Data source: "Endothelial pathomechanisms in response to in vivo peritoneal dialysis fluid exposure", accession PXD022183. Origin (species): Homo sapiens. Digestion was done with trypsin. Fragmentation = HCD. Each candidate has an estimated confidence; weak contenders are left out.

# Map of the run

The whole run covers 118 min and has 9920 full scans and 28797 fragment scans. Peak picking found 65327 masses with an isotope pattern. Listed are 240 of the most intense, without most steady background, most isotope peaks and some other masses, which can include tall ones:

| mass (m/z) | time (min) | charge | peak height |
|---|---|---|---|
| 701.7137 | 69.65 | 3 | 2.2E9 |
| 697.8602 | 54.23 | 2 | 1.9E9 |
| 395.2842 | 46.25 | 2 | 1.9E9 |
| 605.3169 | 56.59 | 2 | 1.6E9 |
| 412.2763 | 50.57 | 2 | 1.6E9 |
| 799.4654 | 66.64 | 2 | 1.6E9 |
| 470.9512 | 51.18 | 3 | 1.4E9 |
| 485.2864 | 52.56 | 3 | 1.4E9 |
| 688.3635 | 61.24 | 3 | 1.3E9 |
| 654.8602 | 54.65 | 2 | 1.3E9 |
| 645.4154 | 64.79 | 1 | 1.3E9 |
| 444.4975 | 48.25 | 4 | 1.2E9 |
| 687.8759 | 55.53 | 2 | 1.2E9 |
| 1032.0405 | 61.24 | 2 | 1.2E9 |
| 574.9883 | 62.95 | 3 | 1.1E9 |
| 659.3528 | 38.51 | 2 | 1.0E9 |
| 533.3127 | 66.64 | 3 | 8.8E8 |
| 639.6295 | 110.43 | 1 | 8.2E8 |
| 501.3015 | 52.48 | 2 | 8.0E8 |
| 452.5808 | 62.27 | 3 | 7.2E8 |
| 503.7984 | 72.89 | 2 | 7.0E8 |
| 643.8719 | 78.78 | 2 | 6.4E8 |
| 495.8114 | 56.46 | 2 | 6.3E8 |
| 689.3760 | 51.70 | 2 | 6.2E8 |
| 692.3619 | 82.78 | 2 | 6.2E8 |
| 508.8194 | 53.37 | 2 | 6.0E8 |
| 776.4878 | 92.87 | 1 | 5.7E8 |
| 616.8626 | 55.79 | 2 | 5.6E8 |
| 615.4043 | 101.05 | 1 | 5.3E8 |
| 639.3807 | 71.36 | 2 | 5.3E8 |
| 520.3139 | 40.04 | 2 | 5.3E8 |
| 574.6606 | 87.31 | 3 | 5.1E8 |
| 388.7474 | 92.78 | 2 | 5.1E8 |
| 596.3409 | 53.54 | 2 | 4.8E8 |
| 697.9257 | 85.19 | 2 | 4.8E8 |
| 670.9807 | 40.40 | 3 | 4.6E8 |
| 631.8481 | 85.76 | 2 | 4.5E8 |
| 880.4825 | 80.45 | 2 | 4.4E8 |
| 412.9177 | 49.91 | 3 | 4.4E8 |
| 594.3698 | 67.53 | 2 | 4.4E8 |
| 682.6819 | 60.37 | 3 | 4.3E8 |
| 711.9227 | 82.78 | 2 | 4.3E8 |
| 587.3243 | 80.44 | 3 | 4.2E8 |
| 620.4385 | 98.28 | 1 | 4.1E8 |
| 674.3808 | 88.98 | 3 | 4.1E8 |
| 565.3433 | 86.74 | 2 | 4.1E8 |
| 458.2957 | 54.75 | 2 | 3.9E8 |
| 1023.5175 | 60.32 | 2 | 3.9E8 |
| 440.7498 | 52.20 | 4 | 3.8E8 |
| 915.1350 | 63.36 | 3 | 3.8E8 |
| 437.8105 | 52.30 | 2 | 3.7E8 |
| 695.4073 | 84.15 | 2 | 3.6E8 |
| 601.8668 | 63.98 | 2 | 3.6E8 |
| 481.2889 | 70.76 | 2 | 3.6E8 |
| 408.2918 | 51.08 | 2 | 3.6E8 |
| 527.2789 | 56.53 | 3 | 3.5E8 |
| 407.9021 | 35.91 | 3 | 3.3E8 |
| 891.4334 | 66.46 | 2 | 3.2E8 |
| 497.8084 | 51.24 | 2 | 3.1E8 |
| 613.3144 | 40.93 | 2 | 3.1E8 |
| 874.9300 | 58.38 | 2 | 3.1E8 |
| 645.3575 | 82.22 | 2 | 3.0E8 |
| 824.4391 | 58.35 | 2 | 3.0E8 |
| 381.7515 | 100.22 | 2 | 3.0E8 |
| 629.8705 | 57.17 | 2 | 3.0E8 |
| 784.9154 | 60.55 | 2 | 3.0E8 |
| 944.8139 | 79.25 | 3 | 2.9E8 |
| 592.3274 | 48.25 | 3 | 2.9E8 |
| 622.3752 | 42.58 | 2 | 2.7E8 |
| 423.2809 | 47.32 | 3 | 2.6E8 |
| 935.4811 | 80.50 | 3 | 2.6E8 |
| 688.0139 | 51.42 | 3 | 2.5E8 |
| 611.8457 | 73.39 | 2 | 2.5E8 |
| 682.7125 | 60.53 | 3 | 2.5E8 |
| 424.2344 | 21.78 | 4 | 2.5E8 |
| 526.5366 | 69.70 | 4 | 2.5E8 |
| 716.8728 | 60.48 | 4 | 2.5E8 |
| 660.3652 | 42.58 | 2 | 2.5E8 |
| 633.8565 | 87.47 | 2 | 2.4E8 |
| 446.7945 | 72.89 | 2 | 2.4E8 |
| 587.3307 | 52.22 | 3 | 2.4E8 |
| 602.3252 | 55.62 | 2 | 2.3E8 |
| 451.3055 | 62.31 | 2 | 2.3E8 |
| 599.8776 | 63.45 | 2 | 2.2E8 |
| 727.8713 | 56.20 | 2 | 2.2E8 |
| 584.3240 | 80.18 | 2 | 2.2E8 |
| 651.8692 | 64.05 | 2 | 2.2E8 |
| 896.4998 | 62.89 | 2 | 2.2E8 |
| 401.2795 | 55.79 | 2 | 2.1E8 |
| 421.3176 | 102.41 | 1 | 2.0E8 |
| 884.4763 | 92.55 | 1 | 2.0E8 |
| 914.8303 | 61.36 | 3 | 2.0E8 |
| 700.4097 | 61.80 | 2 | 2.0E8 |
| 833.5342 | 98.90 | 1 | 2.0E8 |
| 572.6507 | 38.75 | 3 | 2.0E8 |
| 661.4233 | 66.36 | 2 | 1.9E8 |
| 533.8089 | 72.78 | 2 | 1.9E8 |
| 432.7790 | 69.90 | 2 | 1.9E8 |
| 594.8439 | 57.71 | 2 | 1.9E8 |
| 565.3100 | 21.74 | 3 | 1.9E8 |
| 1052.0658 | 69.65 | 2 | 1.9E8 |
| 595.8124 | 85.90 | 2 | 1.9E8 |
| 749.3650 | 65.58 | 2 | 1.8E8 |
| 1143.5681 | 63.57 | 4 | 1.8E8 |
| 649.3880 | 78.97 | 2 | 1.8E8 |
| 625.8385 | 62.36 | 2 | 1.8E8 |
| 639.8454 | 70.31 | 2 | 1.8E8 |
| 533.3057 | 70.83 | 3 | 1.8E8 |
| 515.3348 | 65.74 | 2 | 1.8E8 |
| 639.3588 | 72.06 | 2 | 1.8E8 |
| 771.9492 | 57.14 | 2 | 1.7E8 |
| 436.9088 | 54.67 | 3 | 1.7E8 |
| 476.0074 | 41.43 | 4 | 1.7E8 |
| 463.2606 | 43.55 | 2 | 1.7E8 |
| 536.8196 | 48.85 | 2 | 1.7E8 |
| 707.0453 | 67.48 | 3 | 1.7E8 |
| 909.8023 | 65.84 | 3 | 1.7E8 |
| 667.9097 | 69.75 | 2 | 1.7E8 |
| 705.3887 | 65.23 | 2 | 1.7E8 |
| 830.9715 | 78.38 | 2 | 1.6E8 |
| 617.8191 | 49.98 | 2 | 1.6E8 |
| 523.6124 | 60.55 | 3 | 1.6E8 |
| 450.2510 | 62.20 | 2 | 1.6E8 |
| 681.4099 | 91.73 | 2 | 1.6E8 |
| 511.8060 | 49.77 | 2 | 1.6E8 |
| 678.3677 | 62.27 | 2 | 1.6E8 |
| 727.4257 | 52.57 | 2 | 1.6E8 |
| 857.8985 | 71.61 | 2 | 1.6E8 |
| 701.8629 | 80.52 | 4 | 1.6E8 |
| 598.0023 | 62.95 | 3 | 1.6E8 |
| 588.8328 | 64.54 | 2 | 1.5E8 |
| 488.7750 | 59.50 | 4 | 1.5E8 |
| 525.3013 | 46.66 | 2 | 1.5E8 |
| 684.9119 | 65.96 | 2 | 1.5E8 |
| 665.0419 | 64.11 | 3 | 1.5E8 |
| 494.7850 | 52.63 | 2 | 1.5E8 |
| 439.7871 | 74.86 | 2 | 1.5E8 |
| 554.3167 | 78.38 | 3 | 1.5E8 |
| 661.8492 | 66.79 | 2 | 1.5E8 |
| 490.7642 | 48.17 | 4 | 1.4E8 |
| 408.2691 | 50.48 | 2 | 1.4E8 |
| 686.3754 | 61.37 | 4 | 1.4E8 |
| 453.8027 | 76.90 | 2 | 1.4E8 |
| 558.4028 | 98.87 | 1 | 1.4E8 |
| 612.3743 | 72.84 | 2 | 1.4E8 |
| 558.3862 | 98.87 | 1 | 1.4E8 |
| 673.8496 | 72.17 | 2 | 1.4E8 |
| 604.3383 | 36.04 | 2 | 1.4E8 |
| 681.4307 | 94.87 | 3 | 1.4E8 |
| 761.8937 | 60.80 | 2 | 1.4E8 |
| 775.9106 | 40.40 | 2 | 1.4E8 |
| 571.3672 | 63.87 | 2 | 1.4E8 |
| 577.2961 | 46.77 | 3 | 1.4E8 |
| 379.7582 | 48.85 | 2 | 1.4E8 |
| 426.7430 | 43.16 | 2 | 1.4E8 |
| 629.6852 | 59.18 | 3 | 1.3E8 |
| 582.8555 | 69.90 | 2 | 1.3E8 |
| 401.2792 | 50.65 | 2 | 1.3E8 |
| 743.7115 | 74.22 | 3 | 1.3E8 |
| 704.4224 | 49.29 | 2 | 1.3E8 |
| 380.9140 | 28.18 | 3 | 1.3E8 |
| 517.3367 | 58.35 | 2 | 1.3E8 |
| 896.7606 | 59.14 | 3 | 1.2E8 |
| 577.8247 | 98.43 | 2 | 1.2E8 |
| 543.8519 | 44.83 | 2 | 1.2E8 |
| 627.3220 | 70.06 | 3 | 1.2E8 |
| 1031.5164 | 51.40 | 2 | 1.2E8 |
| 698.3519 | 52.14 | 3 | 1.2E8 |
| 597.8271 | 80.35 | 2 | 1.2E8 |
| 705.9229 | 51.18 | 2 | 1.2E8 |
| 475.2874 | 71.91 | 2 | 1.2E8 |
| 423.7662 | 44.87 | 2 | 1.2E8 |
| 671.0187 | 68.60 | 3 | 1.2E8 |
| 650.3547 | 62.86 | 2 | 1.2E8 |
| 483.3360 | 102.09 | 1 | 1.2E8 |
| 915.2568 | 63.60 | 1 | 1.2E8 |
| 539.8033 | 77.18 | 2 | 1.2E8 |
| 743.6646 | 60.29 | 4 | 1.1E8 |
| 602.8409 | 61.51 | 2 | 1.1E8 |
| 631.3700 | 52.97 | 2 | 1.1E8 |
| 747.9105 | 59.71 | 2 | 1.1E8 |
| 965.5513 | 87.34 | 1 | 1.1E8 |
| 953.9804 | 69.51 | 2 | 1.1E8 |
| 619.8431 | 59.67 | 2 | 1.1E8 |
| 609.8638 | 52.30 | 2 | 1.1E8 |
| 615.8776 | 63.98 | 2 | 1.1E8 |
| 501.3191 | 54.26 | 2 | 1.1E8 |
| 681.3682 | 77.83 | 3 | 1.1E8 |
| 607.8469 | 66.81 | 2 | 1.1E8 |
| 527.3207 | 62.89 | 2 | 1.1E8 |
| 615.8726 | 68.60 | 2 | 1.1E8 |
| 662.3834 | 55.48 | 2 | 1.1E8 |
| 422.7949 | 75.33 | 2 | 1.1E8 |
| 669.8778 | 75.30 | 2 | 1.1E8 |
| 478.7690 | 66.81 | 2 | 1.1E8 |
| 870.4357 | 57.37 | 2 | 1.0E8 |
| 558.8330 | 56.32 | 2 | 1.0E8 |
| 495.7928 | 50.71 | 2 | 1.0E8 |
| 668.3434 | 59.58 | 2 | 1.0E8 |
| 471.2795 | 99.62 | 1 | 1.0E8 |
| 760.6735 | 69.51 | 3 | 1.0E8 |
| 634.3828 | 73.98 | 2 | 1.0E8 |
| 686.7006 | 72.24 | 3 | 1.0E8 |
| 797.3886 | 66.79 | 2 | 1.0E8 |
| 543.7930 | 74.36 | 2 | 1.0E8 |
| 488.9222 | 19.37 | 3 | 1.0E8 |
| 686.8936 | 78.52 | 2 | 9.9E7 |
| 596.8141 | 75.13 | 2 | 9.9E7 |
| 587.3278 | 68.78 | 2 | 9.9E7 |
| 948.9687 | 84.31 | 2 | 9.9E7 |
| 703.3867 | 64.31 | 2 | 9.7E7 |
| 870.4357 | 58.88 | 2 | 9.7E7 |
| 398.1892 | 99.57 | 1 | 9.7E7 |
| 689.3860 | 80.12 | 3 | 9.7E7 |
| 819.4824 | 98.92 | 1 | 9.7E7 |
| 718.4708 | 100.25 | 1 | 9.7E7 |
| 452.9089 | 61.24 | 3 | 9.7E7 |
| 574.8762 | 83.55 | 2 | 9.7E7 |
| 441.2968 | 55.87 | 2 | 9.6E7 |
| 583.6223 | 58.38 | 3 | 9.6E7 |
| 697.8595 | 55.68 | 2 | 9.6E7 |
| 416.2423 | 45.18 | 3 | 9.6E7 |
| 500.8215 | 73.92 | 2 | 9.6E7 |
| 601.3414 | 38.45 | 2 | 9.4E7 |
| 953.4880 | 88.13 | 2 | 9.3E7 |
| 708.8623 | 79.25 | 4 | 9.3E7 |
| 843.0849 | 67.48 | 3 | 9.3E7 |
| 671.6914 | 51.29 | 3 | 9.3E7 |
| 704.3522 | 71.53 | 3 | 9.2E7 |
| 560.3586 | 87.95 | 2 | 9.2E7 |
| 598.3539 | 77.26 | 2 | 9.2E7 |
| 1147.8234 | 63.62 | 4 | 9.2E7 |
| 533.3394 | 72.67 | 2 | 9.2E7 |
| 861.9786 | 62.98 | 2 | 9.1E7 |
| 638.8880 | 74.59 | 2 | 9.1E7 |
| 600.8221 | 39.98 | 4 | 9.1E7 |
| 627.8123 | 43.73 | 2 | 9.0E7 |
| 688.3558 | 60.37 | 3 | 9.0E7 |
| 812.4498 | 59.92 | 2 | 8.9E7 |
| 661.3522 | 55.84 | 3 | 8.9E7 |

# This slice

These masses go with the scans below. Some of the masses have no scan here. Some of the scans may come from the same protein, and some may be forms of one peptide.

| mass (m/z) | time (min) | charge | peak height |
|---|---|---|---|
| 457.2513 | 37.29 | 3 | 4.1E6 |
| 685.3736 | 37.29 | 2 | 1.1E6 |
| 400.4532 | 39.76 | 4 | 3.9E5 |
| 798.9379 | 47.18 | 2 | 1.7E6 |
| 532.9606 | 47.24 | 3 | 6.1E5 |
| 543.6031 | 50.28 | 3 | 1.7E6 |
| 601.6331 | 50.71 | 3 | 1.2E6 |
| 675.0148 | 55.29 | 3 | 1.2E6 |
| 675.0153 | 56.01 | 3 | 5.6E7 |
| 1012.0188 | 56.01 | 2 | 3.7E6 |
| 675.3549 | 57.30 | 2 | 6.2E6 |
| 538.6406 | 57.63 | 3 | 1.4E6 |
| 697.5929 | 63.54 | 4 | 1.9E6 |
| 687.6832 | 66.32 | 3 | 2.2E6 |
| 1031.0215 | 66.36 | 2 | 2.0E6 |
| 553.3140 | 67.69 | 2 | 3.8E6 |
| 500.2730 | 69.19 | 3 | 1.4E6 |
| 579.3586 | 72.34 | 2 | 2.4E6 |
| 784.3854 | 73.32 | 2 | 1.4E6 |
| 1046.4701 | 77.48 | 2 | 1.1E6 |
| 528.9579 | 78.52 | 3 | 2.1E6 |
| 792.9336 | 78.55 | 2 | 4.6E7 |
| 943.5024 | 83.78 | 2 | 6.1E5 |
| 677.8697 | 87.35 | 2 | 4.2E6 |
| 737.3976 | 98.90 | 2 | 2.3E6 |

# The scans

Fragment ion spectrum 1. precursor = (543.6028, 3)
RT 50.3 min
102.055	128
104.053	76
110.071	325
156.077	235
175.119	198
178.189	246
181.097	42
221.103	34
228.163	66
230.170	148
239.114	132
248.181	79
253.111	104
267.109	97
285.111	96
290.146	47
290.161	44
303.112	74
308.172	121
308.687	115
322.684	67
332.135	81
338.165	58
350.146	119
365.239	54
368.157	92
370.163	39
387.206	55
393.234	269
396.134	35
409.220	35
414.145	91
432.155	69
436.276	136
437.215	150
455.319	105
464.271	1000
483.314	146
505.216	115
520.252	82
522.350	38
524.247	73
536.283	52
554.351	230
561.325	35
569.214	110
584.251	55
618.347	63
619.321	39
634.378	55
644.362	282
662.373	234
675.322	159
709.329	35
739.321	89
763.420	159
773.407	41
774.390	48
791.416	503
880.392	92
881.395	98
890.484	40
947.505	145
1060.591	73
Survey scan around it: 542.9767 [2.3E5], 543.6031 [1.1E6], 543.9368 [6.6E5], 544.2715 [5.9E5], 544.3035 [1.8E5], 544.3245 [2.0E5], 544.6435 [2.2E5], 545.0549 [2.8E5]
Explained peaks: {"y1": 156.08, "y2": 303.11, "y3": 432.16, "y4": 569.21, "y4++": 285.11, "y6": 739.32, "y6++": 370.16, "b1": 393.23, "b2": 464.27, "b3": 561.33, "b4": 662.37, "b5": 791.42, "b6": 890.48, "b7": 947.51, "b8": 1060.59, "y2-CH4SO": 239.11, "y3-CH4SO": 368.16, "y3-H2O": 414.15, "y4-CH4SO": 505.22, "y4-CH4SO++": 253.11, "y6-CH4SO": 675.32, "y6-CH4SO++": 338.17, "y7-CH4SO": 774.39, "b4-H2O": 644.36, "b5-H2O": 773.41, "a1": 365.24, "a2": 436.28, "a4": 634.38, "a5": 763.42, "int HE": 267.11, "int GLH": 308.17, "int GLHE": 437.22, "immonium E": 102.06, "immonium M": 104.05, "immonium H": 110.07, "cleaved tag": 230.17}
Best candidate: [+229.1629]-YAPTEVGLHEM[+15.9949]H (0.99)

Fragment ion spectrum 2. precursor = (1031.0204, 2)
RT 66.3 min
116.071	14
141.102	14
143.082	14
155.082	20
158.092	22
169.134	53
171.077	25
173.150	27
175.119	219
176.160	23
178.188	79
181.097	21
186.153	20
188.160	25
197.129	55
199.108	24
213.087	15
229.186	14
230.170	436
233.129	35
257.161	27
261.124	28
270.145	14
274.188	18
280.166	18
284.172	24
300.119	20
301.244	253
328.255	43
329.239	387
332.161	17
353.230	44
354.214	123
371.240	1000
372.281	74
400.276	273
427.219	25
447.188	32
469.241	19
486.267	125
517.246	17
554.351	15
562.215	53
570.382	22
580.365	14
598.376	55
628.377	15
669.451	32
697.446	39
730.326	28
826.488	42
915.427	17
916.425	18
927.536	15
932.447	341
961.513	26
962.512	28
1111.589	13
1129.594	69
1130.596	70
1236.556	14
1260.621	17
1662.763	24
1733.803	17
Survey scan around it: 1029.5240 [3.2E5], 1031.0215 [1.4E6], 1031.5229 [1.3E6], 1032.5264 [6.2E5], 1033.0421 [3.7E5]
Explained peaks: {"y1": 175.12, "y2": 274.19, "y3": 371.24, "y4": 486.27, "y8": 932.45, "b1": 329.24, "b2": 400.28, "b4": 598.38, "b5": 697.45, "b6": 826.49, "b7": 927.54, "b9": 1129.59, "y1-NH3": 158.09, "y2-NH3": 257.16, "y3-H2O": 353.23, "y3-NH3": 354.21, "y4-NH3": 469.24, "y8-NH3": 915.43, "b4-H2O": 580.37, "b9-H2O": 1111.59, "a1": 301.24, "a2": 372.28, "a4": 570.38, "a5": 669.45, "int PV-CO": 169.13, "int PT-H2O": 181.10, "int PV": 197.13, "int PT": 199.11, "int DP": 213.09, "int PY-CO": 233.13, "int PY": 261.12, "int APT": 270.15, "int SDP": 300.12, "int PYA": 332.16, "int PTVE": 427.22, "int DPYA": 447.19, "int PYADD": 562.22, "cleaved tag": 230.17, "y8-NH3 M+1": 916.43, "b9 M+1": 1130.60}
Best candidate: [+229.1629]-VAPTVETSDPYADDPVR (0.99)

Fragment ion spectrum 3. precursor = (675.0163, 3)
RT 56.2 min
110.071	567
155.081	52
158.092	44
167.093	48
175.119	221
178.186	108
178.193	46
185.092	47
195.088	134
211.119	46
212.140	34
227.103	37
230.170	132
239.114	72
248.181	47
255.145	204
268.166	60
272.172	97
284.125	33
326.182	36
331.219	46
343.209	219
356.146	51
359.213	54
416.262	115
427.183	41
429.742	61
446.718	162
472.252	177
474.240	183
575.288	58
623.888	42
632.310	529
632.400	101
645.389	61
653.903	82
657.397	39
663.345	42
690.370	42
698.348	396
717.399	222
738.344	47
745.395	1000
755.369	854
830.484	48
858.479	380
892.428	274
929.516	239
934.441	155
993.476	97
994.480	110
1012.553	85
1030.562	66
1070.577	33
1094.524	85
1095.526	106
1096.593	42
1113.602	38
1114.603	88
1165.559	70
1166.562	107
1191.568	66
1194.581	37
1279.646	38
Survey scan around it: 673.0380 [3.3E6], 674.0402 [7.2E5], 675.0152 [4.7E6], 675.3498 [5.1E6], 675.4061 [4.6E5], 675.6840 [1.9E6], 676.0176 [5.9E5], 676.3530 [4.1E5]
Explained peaks: {"y1": 175.12, "y2": 272.17, "y3": 343.21, "y4": 472.25, "y6": 698.35, "y7": 755.37, "y8": 892.43, "y8++": 446.72, "y9": 993.48, "y10": 1094.52, "y11": 1165.56, "b1": 359.21, "b2": 474.24, "b3": 575.29, "b4": 632.31, "b5": 745.40, "b6": 858.48, "b7": 929.52, "b8": 1030.56, "b11++": 663.35, "y1-NH3": 158.09, "y2-NH3": 255.15, "y3-NH3": 326.18, "y7-NH3": 738.34, "b8-H2O": 1012.55, "b9-H2O": 1113.60, "a1": 331.22, "a5": 717.40, "a6": 830.48, "int GP": 155.08, "int HG-CO": 167.09, "int HG": 195.09, "int TH-CO": 211.12, "int PE": 227.10, "int TH": 239.11, "int GPE": 284.13, "int PEE": 356.15, "int PEEA": 427.18, "immonium H": 110.07, "cleaved tag": 230.17, "y9 M+1": 994.48, "y10 M+1": 1095.53}
Best candidate: [+229.1629]-EDTGLLATTHGPEEAPR (0.99)

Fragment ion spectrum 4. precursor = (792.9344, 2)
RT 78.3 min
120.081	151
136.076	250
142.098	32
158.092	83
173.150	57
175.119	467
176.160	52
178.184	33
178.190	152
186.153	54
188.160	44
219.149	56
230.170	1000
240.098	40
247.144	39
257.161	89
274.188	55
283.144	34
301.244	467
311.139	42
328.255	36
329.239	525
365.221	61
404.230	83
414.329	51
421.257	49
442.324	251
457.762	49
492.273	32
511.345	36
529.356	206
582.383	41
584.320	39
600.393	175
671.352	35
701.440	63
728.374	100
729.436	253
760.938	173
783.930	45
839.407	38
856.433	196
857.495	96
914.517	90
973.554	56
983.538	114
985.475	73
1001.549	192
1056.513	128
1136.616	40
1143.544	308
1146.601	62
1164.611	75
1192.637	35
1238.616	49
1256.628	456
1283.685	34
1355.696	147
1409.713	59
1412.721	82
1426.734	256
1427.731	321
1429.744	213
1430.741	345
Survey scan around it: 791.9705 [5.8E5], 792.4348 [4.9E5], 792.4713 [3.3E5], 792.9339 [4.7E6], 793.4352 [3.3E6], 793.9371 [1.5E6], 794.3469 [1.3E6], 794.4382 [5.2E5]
Explained peaks: {"y1": 175.12, "y2": 274.19, "y3": 421.26, "y4": 584.32, "y5": 671.35, "y6": 728.37, "y7": 856.43, "y8": 985.48, "y9": 1056.51, "y10": 1143.54, "y11": 1256.63, "b1": 329.24, "b2": 442.32, "b3": 529.36, "b4": 600.39, "b5": 729.44, "b6": 857.50, "b7": 914.52, "b8": 1001.55, "b9": 1164.61, "y1-NH3": 158.09, "y2-NH3": 257.16, "y3-NH3": 404.23, "y7-NH3": 839.41, "y11-H2O": 1238.62, "b3-H2O": 511.35, "b4-H2O": 582.38, "b8-H2O": 983.54, "b9-H2O": 1146.60, "a1": 301.24, "a2": 414.33, "a5": 701.44, "a8": 973.55, "a9": 1136.62, "precursor-H2O++": 783.93, "int FV-CO": 219.15, "int FV": 247.14, "int YF-CO": 283.14, "int YF": 311.14, "immonium F": 120.08, "immonium Y": 136.08, "cleaved tag": 230.17}
Best candidate: [+229.1629]-VLSAEQGSYFVR (0.99)

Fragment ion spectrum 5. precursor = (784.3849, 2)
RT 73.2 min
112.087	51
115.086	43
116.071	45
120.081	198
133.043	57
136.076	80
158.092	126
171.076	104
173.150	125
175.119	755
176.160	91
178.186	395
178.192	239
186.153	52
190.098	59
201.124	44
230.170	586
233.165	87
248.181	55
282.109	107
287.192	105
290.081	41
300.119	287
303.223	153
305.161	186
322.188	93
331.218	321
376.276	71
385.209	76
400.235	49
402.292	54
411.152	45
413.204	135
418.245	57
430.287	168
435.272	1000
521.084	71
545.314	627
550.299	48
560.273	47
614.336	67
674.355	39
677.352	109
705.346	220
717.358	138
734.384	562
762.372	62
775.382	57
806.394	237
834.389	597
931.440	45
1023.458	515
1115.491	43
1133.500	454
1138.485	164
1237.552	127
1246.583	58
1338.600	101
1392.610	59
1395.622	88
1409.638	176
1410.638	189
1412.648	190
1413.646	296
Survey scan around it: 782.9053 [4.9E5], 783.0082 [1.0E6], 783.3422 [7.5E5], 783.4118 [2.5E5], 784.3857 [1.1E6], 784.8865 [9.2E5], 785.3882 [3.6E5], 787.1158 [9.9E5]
Explained peaks: none
Best candidate: not identified

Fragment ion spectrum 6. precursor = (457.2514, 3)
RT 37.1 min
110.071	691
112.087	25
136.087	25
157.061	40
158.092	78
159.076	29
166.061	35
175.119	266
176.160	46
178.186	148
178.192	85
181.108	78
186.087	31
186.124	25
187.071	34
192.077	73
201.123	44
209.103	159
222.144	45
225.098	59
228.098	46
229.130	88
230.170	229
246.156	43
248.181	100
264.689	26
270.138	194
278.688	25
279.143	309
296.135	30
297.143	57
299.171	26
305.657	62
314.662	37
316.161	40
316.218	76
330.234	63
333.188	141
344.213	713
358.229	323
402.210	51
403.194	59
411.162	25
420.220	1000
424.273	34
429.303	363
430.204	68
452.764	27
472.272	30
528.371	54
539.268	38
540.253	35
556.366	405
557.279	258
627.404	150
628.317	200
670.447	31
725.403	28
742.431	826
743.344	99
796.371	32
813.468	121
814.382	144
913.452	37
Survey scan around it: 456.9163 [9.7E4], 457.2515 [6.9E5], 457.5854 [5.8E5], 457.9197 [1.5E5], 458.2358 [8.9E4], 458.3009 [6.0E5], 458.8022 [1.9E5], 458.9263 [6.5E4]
Explained peaks: {"y1": 175.12, "y2": 246.16, "y3": 333.19, "y4": 420.22, "y5": 557.28, "y5++": 279.14, "y6": 628.32, "y6++": 314.66, "y7": 743.34, "y8": 814.38, "y9": 913.45, "b1": 344.21, "b3": 556.37, "b4": 627.40, "b5": 742.43, "b6": 813.47, "y1-NH3": 158.09, "y2-NH3": 229.13, "y3-NH3": 316.16, "y4-H2O": 402.21, "y4-NH3": 403.19, "y5-H2O": 539.27, "y5-NH3": 540.25, "y5-H2O++": 270.14, "y6-H2O++": 305.66, "y8-H2O": 796.37, "b5-NH3": 725.40, "a1": 316.22, "a2": 429.30, "a3": 528.37, "int SA": 159.08, "int AH-CO": 181.11, "int AN[+0.9840]": 187.07, "int AH": 209.10, "int HS": 225.10, "int AHS": 296.14, "int N[+0.9840]AHS": 411.16, "immonium H": 110.07, "immonium R-NH3": 112.09, "cleaved tag": 230.17}
Best candidate: [+229.1629]-NLVAN[+0.9840]AHSSAR (0.99)

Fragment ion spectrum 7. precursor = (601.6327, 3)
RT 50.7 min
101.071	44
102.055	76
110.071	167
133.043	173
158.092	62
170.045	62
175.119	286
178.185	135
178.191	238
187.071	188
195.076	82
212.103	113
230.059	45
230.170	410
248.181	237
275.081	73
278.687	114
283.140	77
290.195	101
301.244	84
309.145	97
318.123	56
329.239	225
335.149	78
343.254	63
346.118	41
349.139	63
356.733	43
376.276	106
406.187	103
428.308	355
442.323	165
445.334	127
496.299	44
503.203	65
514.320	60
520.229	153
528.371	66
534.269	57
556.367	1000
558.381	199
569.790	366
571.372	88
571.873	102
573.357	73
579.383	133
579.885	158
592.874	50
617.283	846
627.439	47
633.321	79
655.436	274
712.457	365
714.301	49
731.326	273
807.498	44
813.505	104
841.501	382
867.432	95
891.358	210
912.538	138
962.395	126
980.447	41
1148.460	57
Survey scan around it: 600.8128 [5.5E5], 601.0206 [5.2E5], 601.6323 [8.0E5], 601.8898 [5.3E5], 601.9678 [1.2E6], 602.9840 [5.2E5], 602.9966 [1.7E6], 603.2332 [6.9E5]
Explained peaks: {"y1": 175.12, "y2": 335.15, "y3": 406.19, "y4": 520.23, "y5": 617.28, "y5++": 309.15, "y6": 731.33, "y7": 891.36, "y8": 962.40, "y10": 1148.46, "b1": 329.24, "b2": 428.31, "b3": 556.37, "b4": 655.44, "b5": 712.46, "b6": 841.50, "b7": 912.54, "y1-NH3": 158.09, "y2-NH3": 318.12, "y4-NH3": 503.20, "y6-NH3": 714.30, "a1": 301.24, "a3": 528.37, "a4": 627.44, "a6": 813.51, "int GE": 187.07, "int NP": 212.10, "int C[+57.0215]N": 275.08, "int PNA": 283.14, "int AC[+57.0215]N": 346.12, "immonium Q": 101.07, "immonium E": 102.06, "immonium C(cam)": 133.04, "cleaved tag": 230.17}
Best candidate: [+229.1629]-VVQVGEAC[+57.0215]NPNAC[+57.0215]R (0.99)

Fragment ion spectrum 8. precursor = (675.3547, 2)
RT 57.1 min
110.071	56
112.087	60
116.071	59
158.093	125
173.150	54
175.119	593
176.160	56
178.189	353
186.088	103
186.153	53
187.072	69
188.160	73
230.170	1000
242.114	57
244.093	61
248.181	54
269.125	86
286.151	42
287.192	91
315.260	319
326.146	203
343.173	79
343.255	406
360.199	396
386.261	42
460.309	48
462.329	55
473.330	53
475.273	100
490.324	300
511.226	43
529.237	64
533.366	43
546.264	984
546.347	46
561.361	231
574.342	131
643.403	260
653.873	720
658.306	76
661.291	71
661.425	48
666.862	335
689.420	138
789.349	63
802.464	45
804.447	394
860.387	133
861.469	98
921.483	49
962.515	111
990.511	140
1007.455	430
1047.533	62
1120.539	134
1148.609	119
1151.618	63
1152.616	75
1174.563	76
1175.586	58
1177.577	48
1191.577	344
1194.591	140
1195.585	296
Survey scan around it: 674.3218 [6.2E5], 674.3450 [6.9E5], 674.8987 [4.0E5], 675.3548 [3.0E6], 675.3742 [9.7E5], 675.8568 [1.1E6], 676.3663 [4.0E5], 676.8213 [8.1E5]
Explained peaks: {"y1": 175.12, "y3": 360.20, "y5": 546.26, "y6": 661.29, "y7": 789.35, "y8": 860.39, "y9": 1007.46, "b1": 343.26, "b2": 490.32, "b3": 561.36, "b4": 689.42, "b5": 804.45, "b6": 861.47, "b7": 990.51, "b8": 1047.53, "b9": 1175.59, "y1-NH3": 158.09, "y2-NH3": 286.15, "y3-NH3": 343.17, "y5-NH3": 529.24, "a1": 315.26, "a2": 462.33, "a3": 533.37, "a4": 661.43, "a7": 962.52, "int GQ": 186.09, "int GE": 187.07, "int QD": 244.09, "immonium R-NH3": 112.09, "cleaved tag": 230.17}
Best candidate: [+229.1629]-IFAQDGEGQR (0.99)

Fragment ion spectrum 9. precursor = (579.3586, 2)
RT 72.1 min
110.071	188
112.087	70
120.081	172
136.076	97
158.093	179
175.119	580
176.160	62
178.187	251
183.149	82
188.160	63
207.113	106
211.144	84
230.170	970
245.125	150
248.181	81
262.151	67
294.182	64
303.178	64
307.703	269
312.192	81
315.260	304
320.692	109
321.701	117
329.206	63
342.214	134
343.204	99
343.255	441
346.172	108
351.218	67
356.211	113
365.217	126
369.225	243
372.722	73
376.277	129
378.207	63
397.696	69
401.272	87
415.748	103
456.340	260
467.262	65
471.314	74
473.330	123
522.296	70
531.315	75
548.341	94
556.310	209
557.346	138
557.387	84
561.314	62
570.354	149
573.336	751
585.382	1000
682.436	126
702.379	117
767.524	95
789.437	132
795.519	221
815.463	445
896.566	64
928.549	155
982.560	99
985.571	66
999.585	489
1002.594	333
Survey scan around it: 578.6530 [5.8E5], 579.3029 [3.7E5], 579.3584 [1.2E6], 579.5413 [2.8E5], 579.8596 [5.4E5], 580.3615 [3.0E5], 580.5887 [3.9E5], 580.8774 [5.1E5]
Explained peaks: {"y1": 175.12, "y2": 262.15, "y5": 573.34, "y6": 702.38, "y7": 815.46, "b1": 343.26, "b2": 456.34, "b3": 585.38, "b4": 682.44, "b5": 795.52, "b6": 896.57, "y1-NH3": 158.09, "y2-NH3": 245.13, "y3-NH3": 346.17, "y5-NH3": 556.31, "a1": 315.26, "a3": 557.39, "a5": 767.52, "precursor-H2O++": 570.35, "int PL-CO": 183.15, "int PL": 211.14, "int PLT-H2O": 294.18, "int PLT": 312.19, "immonium R-NH3": 112.09, "cleaved tag": 230.17}
Best candidate: [+229.1629]-IIEPLTSR (0.99)

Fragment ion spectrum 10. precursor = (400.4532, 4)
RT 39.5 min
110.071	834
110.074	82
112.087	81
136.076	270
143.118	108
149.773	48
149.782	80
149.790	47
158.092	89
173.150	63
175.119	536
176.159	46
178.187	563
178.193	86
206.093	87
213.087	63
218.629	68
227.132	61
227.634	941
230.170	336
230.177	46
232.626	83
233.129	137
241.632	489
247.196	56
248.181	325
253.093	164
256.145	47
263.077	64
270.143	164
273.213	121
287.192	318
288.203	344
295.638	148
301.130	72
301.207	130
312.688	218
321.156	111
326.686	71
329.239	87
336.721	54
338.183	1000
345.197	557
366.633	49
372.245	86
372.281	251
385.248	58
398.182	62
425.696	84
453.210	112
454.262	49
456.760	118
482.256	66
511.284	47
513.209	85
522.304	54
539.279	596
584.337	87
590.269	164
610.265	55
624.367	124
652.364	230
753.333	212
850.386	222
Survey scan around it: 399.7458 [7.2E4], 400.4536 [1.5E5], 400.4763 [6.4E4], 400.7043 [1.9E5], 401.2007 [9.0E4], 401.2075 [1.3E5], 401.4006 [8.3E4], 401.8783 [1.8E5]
Explained peaks: {"y1": 175.12, "y2": 338.18, "y3": 453.21, "y4": 590.27, "y4++": 295.64, "y5": 753.33, "y6": 850.39, "y6++": 425.70, "b1": 345.20, "b2": 482.26, "b2++": 241.63, "b3": 539.28, "b3++": 270.14, "b4": 652.36, "b4++": 326.69, "y1-NH3": 158.09, "y2-NH3": 321.16, "b2-H2O++": 232.63, "a2": 454.26, "a3": 511.28, "a4": 624.37, "int HD": 253.09, "int YH": 301.13, "int PYH": 398.18, "int PYHD": 513.21, "int PPYHD": 610.27, "immonium H": 110.07, "immonium R-NH3": 112.09, "immonium Y": 136.08, "cleaved tag": 230.17}
Best candidate: [+229.1629]-DHGIPPYHDYR (0.99)

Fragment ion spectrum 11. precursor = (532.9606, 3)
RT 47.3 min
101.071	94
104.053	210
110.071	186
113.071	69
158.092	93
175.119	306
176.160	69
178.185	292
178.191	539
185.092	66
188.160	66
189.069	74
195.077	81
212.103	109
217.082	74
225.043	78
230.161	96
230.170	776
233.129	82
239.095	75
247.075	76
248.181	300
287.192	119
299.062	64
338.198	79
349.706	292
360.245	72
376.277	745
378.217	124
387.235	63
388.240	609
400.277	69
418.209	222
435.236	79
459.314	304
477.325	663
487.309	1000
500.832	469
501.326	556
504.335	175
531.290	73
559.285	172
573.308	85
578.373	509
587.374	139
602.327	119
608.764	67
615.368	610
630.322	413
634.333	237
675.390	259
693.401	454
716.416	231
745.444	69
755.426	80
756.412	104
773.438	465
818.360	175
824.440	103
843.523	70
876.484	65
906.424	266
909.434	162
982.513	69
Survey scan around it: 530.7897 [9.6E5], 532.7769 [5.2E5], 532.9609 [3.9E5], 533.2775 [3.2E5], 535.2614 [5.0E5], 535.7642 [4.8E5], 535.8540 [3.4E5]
Explained peaks: {"y1": 376.28, "y2": 477.33, "y3": 578.37, "y4": 693.40, "y5": 824.44, "y7": 982.51, "b1": 287.19, "b2": 388.24, "b3": 487.31, "b4": 615.37, "b5": 716.42, "b6": 773.44, "y2-H2O++": 230.16, "y4-H2O": 675.39, "y4-H2O++": 338.20, "b6-H2O": 755.43, "b6-NH3": 756.41, "a2": 360.25, "a3": 459.31, "a4": 587.37, "a6": 745.44, "int GM": 189.07, "int DT": 217.08, "int MD": 247.08, "immonium Q": 101.07, "immonium M": 104.05, "cleaved tag": 230.17}
Best candidate: [+229.1629]-GTVQTGMDTTK[+229.1629] (0.99)

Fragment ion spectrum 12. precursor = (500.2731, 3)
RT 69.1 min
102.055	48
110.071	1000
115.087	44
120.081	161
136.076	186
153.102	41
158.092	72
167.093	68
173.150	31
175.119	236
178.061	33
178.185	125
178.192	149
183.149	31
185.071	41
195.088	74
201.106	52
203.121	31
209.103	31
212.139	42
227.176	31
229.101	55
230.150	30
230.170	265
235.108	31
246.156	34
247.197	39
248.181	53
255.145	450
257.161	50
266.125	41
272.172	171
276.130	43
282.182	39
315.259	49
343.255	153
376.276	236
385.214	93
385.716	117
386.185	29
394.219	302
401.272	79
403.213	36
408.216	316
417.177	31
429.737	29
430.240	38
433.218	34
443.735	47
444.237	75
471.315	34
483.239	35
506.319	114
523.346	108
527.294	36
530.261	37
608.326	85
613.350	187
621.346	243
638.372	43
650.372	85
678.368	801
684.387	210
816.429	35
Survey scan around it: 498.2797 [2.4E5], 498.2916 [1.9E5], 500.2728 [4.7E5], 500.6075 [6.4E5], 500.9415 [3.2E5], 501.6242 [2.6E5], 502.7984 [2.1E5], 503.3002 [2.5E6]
Explained peaks: {"y1": 175.12, "y2": 272.17, "y3": 403.21, "y5": 613.35, "y6": 684.39, "b1": 343.26, "b2": 506.32, "b3": 621.35, "b4": 678.37, "b5++": 408.22, "b6++": 443.74, "y1-NH3": 158.09, "y2-NH3": 255.15, "y3-NH3": 386.19, "y4-NH3": 483.24, "a1": 315.26, "a4": 650.37, "int GH-CO": 167.09, "int GH": 195.09, "int PM-CO": 201.11, "int HA": 209.10, "int PM": 229.10, "int GHA": 266.13, "int ALP": 282.18, "immonium H": 110.07, "immonium Y": 136.08, "cleaved tag": 230.17}
Best candidate: [+229.1629]-LYN[+0.9840]GHALPMPR (0.99)

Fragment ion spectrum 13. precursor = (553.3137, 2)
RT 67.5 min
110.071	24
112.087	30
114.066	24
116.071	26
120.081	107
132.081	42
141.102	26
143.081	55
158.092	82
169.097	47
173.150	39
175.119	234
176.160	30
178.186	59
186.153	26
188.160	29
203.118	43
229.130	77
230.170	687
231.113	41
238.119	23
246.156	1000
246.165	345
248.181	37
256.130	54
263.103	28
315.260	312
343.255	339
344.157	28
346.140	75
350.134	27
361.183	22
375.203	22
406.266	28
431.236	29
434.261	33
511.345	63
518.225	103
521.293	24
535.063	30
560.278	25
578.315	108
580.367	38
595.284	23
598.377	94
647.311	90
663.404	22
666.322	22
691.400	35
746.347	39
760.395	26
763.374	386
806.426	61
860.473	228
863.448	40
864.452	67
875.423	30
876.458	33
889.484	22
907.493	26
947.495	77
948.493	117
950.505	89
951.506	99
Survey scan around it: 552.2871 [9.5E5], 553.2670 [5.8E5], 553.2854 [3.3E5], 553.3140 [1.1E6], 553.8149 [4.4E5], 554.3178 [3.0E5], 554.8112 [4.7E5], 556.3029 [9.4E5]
Explained peaks: {"y1": 175.12, "y2": 246.16, "y3": 361.18, "y5": 595.28, "y6": 666.32, "y7": 763.37, "b1": 343.26, "b3": 511.35, "b4": 598.38, "b6": 860.47, "y1-NH3": 158.09, "y2-NH3": 229.13, "y3-NH3": 344.16, "y7-NH3": 746.35, "b4-H2O": 580.37, "a1": 315.26, "int PA-CO": 141.10, "int PA": 169.10, "int PAS-H2O": 238.12, "int PAS": 256.13, "int FD": 263.10, "int SFD": 350.13, "int PASFD": 518.23, "immonium R-NH3": 112.09, "immonium F": 120.08, "cleaved tag": 230.17}
Best candidate: [+229.1629]-LPASFDAR (0.99)

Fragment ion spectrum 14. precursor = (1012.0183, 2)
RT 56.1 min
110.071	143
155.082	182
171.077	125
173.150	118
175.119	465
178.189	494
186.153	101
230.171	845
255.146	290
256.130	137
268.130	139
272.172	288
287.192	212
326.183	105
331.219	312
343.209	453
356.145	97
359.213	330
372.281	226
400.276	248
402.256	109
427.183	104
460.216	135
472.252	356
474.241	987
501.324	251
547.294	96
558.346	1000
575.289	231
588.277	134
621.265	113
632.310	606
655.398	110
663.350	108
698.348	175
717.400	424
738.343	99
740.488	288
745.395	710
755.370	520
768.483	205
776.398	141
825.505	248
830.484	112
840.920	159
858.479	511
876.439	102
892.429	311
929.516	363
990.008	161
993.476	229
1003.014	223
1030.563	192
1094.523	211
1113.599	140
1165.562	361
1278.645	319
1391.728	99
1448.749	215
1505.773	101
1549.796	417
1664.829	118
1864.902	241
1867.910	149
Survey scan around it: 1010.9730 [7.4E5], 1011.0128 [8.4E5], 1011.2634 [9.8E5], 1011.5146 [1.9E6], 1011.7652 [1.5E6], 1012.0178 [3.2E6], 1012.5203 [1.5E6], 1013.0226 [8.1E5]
The same neutral mass as scan 3, in a different charge state and at about the same time. The peaks in common include scan 3's y3, y4, y6, y7, y8, y9, y10 and y11.
Explained peaks: {"y1": 175.12, "y2": 272.17, "y3": 343.21, "y4": 472.25, "y6": 698.35, "y7": 755.37, "y8": 892.43, "y9": 993.48, "y10": 1094.52, "y11": 1165.56, "y12": 1278.65, "y13": 1391.73, "y14": 1448.75, "y15": 1549.80, "y16": 1664.83, "b1": 359.21, "b2": 474.24, "b3": 575.29, "b4": 632.31, "b5": 745.40, "b6": 858.48, "b7": 929.52, "b8": 1030.56, "b11++": 663.35, "b13++": 776.40, "b14++": 840.92, "b15++": 876.44, "y2-NH3": 255.15, "y3-NH3": 326.18, "y7-NH3": 738.34, "b9-H2O": 1113.60, "a1": 331.22, "a3": 547.29, "a5": 717.40, "a6": 830.48, "precursor-H2O++": 1003.01, "int GP": 155.08, "int PEE": 356.15, "int PEEA": 427.18, "immonium H": 110.07, "cleaved tag": 230.17}
Best candidate: [+229.1629]-EDTGLLATTHGPEEAPR (0.99)

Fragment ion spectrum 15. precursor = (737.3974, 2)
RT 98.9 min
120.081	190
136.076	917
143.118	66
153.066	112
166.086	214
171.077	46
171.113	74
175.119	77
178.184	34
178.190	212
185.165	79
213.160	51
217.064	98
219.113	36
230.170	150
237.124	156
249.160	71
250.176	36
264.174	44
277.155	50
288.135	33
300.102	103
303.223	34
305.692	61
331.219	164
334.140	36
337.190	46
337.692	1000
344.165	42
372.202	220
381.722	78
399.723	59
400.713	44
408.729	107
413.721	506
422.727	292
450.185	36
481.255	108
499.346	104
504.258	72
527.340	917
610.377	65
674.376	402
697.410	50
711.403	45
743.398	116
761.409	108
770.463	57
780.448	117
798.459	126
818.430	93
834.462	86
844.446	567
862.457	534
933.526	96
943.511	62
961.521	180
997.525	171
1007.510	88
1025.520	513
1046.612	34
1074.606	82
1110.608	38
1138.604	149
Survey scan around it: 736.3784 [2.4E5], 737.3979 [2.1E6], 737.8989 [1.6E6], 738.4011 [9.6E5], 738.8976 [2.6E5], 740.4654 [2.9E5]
Explained peaks: {"y1": 166.09, "y2": 237.12, "b1": 331.22, "b3": 527.34, "b4": 674.38, "b5": 761.41, "b6": 862.46, "b7": 1025.52, "b8": 1138.60, "y2-H2O": 219.11, "b4-CH4SO": 610.38, "b5-CH4SO": 697.41, "b5-H2O": 743.40, "b6-CH4SO": 798.46, "b6-H2O": 844.45, "b7-CH4SO": 961.52, "b7-H2O": 1007.51, "b8-CH4SO": 1074.61, "a1": 303.22, "a3": 499.35, "a6": 834.46, "a7": 997.53, "a8": 1110.61, "int VA-CO": 143.12, "int VA": 171.11, "int LV-CO": 185.17, "int LV": 213.16, "int YL-CO": 249.16, "int YL": 277.16, "int PVM[+15.9949]": 344.17, "immonium F": 120.08, "immonium Y": 136.08, "cleaved tag": 230.17}
Best candidate: [+229.1629]-TPVM[+15.9949]STYLVAF (0.99)

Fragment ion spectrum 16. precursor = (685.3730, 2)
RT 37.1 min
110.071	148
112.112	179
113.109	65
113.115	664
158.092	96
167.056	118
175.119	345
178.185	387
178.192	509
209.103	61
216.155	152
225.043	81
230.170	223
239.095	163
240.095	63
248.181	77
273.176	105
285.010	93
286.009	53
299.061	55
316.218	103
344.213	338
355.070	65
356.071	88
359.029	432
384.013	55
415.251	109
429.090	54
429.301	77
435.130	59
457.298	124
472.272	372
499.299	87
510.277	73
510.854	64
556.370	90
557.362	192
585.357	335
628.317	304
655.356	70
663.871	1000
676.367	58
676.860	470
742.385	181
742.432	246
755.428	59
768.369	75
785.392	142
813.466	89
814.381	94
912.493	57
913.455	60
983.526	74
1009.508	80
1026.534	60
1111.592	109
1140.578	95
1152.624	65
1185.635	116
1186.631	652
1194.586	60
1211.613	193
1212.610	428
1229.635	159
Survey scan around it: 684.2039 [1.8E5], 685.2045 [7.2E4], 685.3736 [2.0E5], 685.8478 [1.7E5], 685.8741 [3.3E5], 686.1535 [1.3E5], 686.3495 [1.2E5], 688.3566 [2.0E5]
The same neutral mass as scan 6, at another charge and at about the same time. Recurring here: that scan's b1, b3, b5, b6, y1, y6, y8 and y9.
Explained peaks: {"y1": 175.12, "y6": 628.32, "y8": 814.38, "y9": 913.46, "y10": 1026.53, "b1": 344.21, "b2": 457.30, "b3": 556.37, "b5": 742.43, "b6": 813.47, "y1-NH3": 158.09, "y10-NH3": 1009.51, "b8-H2O++": 510.28, "a1": 316.22, "a2": 429.30, "precursor-H2O++": 676.37, "precursor-NH3++": 676.86, "immonium H": 110.07, "cleaved tag": 230.17}
Best candidate: [+229.1629]-NLVAN[+0.9840]AHSSAR (0.98)

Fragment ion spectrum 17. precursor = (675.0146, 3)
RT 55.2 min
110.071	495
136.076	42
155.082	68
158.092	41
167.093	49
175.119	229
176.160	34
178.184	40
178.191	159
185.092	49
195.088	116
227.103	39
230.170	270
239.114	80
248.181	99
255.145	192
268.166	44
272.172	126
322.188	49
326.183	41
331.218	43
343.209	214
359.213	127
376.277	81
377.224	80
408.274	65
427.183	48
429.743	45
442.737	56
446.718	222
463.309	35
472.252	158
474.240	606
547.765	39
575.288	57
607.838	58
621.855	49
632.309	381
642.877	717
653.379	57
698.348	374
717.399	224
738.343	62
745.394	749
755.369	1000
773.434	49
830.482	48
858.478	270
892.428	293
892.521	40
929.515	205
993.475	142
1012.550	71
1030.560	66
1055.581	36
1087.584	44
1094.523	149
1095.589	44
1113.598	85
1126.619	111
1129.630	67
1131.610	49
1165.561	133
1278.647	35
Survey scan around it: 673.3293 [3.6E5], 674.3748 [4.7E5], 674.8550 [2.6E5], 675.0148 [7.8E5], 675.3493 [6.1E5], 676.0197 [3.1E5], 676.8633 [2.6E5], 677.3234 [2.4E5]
Same neutral mass as scan 14, at another charge. Recurring here: that scan's y4, y6, y7, y8, y9, y10, y11 and y12.
Explained peaks: {"y1": 175.12, "y2": 272.17, "y3": 343.21, "y4": 472.25, "y6": 698.35, "y7": 755.37, "y8": 892.43, "y8++": 446.72, "y9": 993.48, "y10": 1094.52, "y10++": 547.77, "y11": 1165.56, "y12": 1278.65, "b1": 359.21, "b2": 474.24, "b3": 575.29, "b4": 632.31, "b5": 745.39, "b6": 858.48, "b7": 929.52, "b8": 1030.56, "b9": 1131.61, "y1-NH3": 158.09, "y2-NH3": 255.15, "y3-NH3": 326.18, "y7-NH3": 738.34, "b8-H2O": 1012.55, "b9-H2O": 1113.60, "a1": 331.22, "a5": 717.40, "a6": 830.48, "int GP": 155.08, "int HG-CO": 167.09, "int HG": 195.09, "int PE": 227.10, "int TH": 239.11, "int PEEA": 427.18, "immonium H": 110.07, "cleaved tag": 230.17}
Best candidate: [+229.1629]-EDTGLLATTHGPEEAPR (0.99)

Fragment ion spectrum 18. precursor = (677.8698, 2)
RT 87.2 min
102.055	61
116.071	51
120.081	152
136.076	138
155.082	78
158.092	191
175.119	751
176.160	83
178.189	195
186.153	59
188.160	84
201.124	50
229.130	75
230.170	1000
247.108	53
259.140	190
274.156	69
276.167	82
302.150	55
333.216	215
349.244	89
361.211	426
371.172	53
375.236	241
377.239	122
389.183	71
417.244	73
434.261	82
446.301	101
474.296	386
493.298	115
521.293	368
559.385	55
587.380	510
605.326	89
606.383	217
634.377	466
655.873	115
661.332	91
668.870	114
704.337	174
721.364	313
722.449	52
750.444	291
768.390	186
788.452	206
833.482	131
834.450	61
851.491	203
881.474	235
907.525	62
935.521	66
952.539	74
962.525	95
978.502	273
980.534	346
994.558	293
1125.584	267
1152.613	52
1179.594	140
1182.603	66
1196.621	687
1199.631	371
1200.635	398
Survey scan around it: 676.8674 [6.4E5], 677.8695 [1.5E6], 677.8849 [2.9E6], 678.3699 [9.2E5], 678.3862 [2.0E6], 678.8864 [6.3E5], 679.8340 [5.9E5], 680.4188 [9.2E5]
Explained peaks: {"y1": 175.12, "y7": 721.36, "y8": 834.45, "y10": 978.50, "b1": 377.24, "b2": 434.26, "b3": 521.29, "b4": 634.38, "b6": 788.45, "b7": 935.52, "y1-NH3": 158.09, "y2-NH3": 229.13, "y7-NH3": 704.34, "a1": 349.24, "a3": 493.30, "a4": 606.38, "a7": 907.53, "precursor-H2O++": 668.87, "int PGF": 302.15, "int PGFS": 389.18, "immonium F": 120.08, "cleaved tag": 230.17}
Best candidate: [+229.1629]-FGSLPGFSSAR (0.99)

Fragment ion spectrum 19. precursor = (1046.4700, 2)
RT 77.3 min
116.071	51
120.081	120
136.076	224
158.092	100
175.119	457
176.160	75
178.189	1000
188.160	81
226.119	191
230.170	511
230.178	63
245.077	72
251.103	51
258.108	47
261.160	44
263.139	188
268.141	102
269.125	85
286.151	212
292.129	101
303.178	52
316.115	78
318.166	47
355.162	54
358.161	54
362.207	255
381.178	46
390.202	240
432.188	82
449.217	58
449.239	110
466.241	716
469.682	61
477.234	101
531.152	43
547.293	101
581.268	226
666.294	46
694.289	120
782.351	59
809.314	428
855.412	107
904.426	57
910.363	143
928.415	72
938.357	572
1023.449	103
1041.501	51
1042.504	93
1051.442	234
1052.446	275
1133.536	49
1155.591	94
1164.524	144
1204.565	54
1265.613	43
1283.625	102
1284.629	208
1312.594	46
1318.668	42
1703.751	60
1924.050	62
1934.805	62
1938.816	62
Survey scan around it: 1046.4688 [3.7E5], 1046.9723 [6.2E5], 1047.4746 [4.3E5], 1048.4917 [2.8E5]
Explained peaks: {"y1": 175.12, "y2": 303.18, "y3": 466.24, "y4": 581.27, "y7": 928.42, "y8": 1041.50, "y10": 1283.63, "b1": 390.20, "b2": 477.23, "b4": 694.29, "b5": 809.31, "b6": 938.36, "b7": 1051.44, "b8": 1164.52, "y1-NH3": 158.09, "y2-NH3": 286.15, "y3-NH3": 449.22, "y10-H2O": 1265.61, "a1": 362.21, "a2": 449.24, "a4": 666.29, "a6": 910.36, "a7": 1023.45, "int DE": 245.08, "int IF": 261.16, "int YQ": 292.13, "int AED": 316.12, "int DEI": 358.16, "immonium F": 120.08, "immonium Y": 136.08, "cleaved tag": 230.17, "b7 M+1": 1052.45}
Best candidate: [+229.1629]-C[+57.0215]SGC[+57.0215]DEIIFAEDYQR (0.99)

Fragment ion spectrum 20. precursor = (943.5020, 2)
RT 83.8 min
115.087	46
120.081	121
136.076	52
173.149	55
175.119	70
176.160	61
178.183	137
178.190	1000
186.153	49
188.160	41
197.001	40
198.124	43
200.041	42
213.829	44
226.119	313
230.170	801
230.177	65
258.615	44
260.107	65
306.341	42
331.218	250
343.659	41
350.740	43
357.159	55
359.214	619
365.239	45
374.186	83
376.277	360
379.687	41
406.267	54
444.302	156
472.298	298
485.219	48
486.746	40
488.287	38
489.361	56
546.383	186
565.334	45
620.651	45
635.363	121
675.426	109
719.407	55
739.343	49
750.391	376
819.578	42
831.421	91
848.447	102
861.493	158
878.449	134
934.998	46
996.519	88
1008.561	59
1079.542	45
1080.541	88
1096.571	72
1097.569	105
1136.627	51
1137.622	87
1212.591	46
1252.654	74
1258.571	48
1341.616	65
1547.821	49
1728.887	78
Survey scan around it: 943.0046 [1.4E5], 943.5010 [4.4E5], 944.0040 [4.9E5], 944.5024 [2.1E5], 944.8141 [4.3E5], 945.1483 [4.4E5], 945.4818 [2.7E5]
Explained peaks: {"y1": 376.28, "y2": 489.36, "y3": 546.38, "y4": 675.43, "y6": 861.49, "y7": 1008.56, "y8": 1136.63, "b1": 359.21, "b2": 472.30, "b3": 635.36, "b4": 750.39, "b5": 878.45, "a1": 331.22, "a2": 444.30, "precursor-NH3++": 935.00, "immonium F": 120.08, "immonium Y": 136.08, "cleaved tag": 230.17}
Best candidate: [+229.1629]-EIYDQFGEEGLK[+229.1629] (0.99)

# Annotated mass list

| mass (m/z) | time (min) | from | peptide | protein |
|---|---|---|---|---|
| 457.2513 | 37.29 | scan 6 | [+229.1629]-NLVAN[+0.9840]AHSSAR | PLIN4 |
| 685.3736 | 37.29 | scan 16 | [+229.1629]-NLVAN[+0.9840]AHSSAR | PLIN4 |
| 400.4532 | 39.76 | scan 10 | [+229.1629]-DHGIPPYHDYR | PXDN |
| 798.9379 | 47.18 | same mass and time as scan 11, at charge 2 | [+229.1629]-GTVQTGMDTTK[+229.1629] | PLIN4 |
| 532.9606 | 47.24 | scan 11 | [+229.1629]-GTVQTGMDTTK[+229.1629] | PLIN4 |
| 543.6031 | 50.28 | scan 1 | [+229.1629]-YAPTEVGLHEM[+15.9949]H | FLNB |
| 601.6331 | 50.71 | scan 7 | [+229.1629]-VVQVGEAC[+57.0215]NPNAC[+57.0215]R | FLNB |
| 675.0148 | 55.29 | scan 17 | [+229.1629]-EDTGLLATTHGPEEAPR | PLIN4 |
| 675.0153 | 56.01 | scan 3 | [+229.1629]-EDTGLLATTHGPEEAPR | PLIN4 |
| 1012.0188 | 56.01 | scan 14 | [+229.1629]-EDTGLLATTHGPEEAPR | PLIN4 |
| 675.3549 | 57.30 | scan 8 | [+229.1629]-IFAQDGEGQR | FLNB |
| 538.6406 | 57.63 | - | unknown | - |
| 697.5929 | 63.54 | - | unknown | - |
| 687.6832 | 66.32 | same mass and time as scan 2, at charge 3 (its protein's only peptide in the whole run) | [+229.1629]-VAPTVETSDPYADDPVR | SUOX (rests on one peptide) |
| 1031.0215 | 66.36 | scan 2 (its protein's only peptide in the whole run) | [+229.1629]-VAPTVETSDPYADDPVR | SUOX (rests on one peptide) |
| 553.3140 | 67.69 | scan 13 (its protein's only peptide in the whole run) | [+229.1629]-LPASFDAR | CTSB (rests on one peptide) |
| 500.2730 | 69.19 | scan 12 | [+229.1629]-LYN[+0.9840]GHALPMPR | PXDN |
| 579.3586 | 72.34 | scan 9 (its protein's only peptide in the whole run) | [+229.1629]-IIEPLTSR | RFC4 (rests on one peptide) |
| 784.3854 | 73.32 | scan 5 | unknown | - |
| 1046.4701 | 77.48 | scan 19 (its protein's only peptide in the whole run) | [+229.1629]-C[+57.0215]SGC[+57.0215]DEIIFAEDYQR | LMCD1 (rests on one peptide) |
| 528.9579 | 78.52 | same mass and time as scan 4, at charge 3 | [+229.1629]-VLSAEQGSYFVR | PLIN4 |
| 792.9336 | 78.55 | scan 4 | [+229.1629]-VLSAEQGSYFVR | PLIN4 |
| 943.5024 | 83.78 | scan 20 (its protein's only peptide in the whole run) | [+229.1629]-EIYDQFGEEGLK[+229.1629] | DNAJB4 (rests on one peptide) |
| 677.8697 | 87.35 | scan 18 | [+229.1629]-FGSLPGFSSAR | PLIN4 |
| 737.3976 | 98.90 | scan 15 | [+229.1629]-TPVM[+15.9949]STYLVAF | NPEPPS |

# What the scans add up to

- Scans 1, 7 and 8: 3 peptides of Filamin-B (FLNB, O75369). These scans cover residues 443-456, 682-691 and 1788-1799 of its 2602 residues.
- Scans 3, 4, 6, 11, 14, 16, 17 and 18: 5 peptides of Perilipin-4 (PLIN4, Q96Q06). These scans cover residues 23-44, 614-624, 1132-1148 and 1183-1194 of its 1371 residues.
- Scans 10 and 12: 2 peptides of Peroxidasin homolog (PXDN, Q92626). These scans cover residues 786-796 and 1164-1174 of its 1479 residues.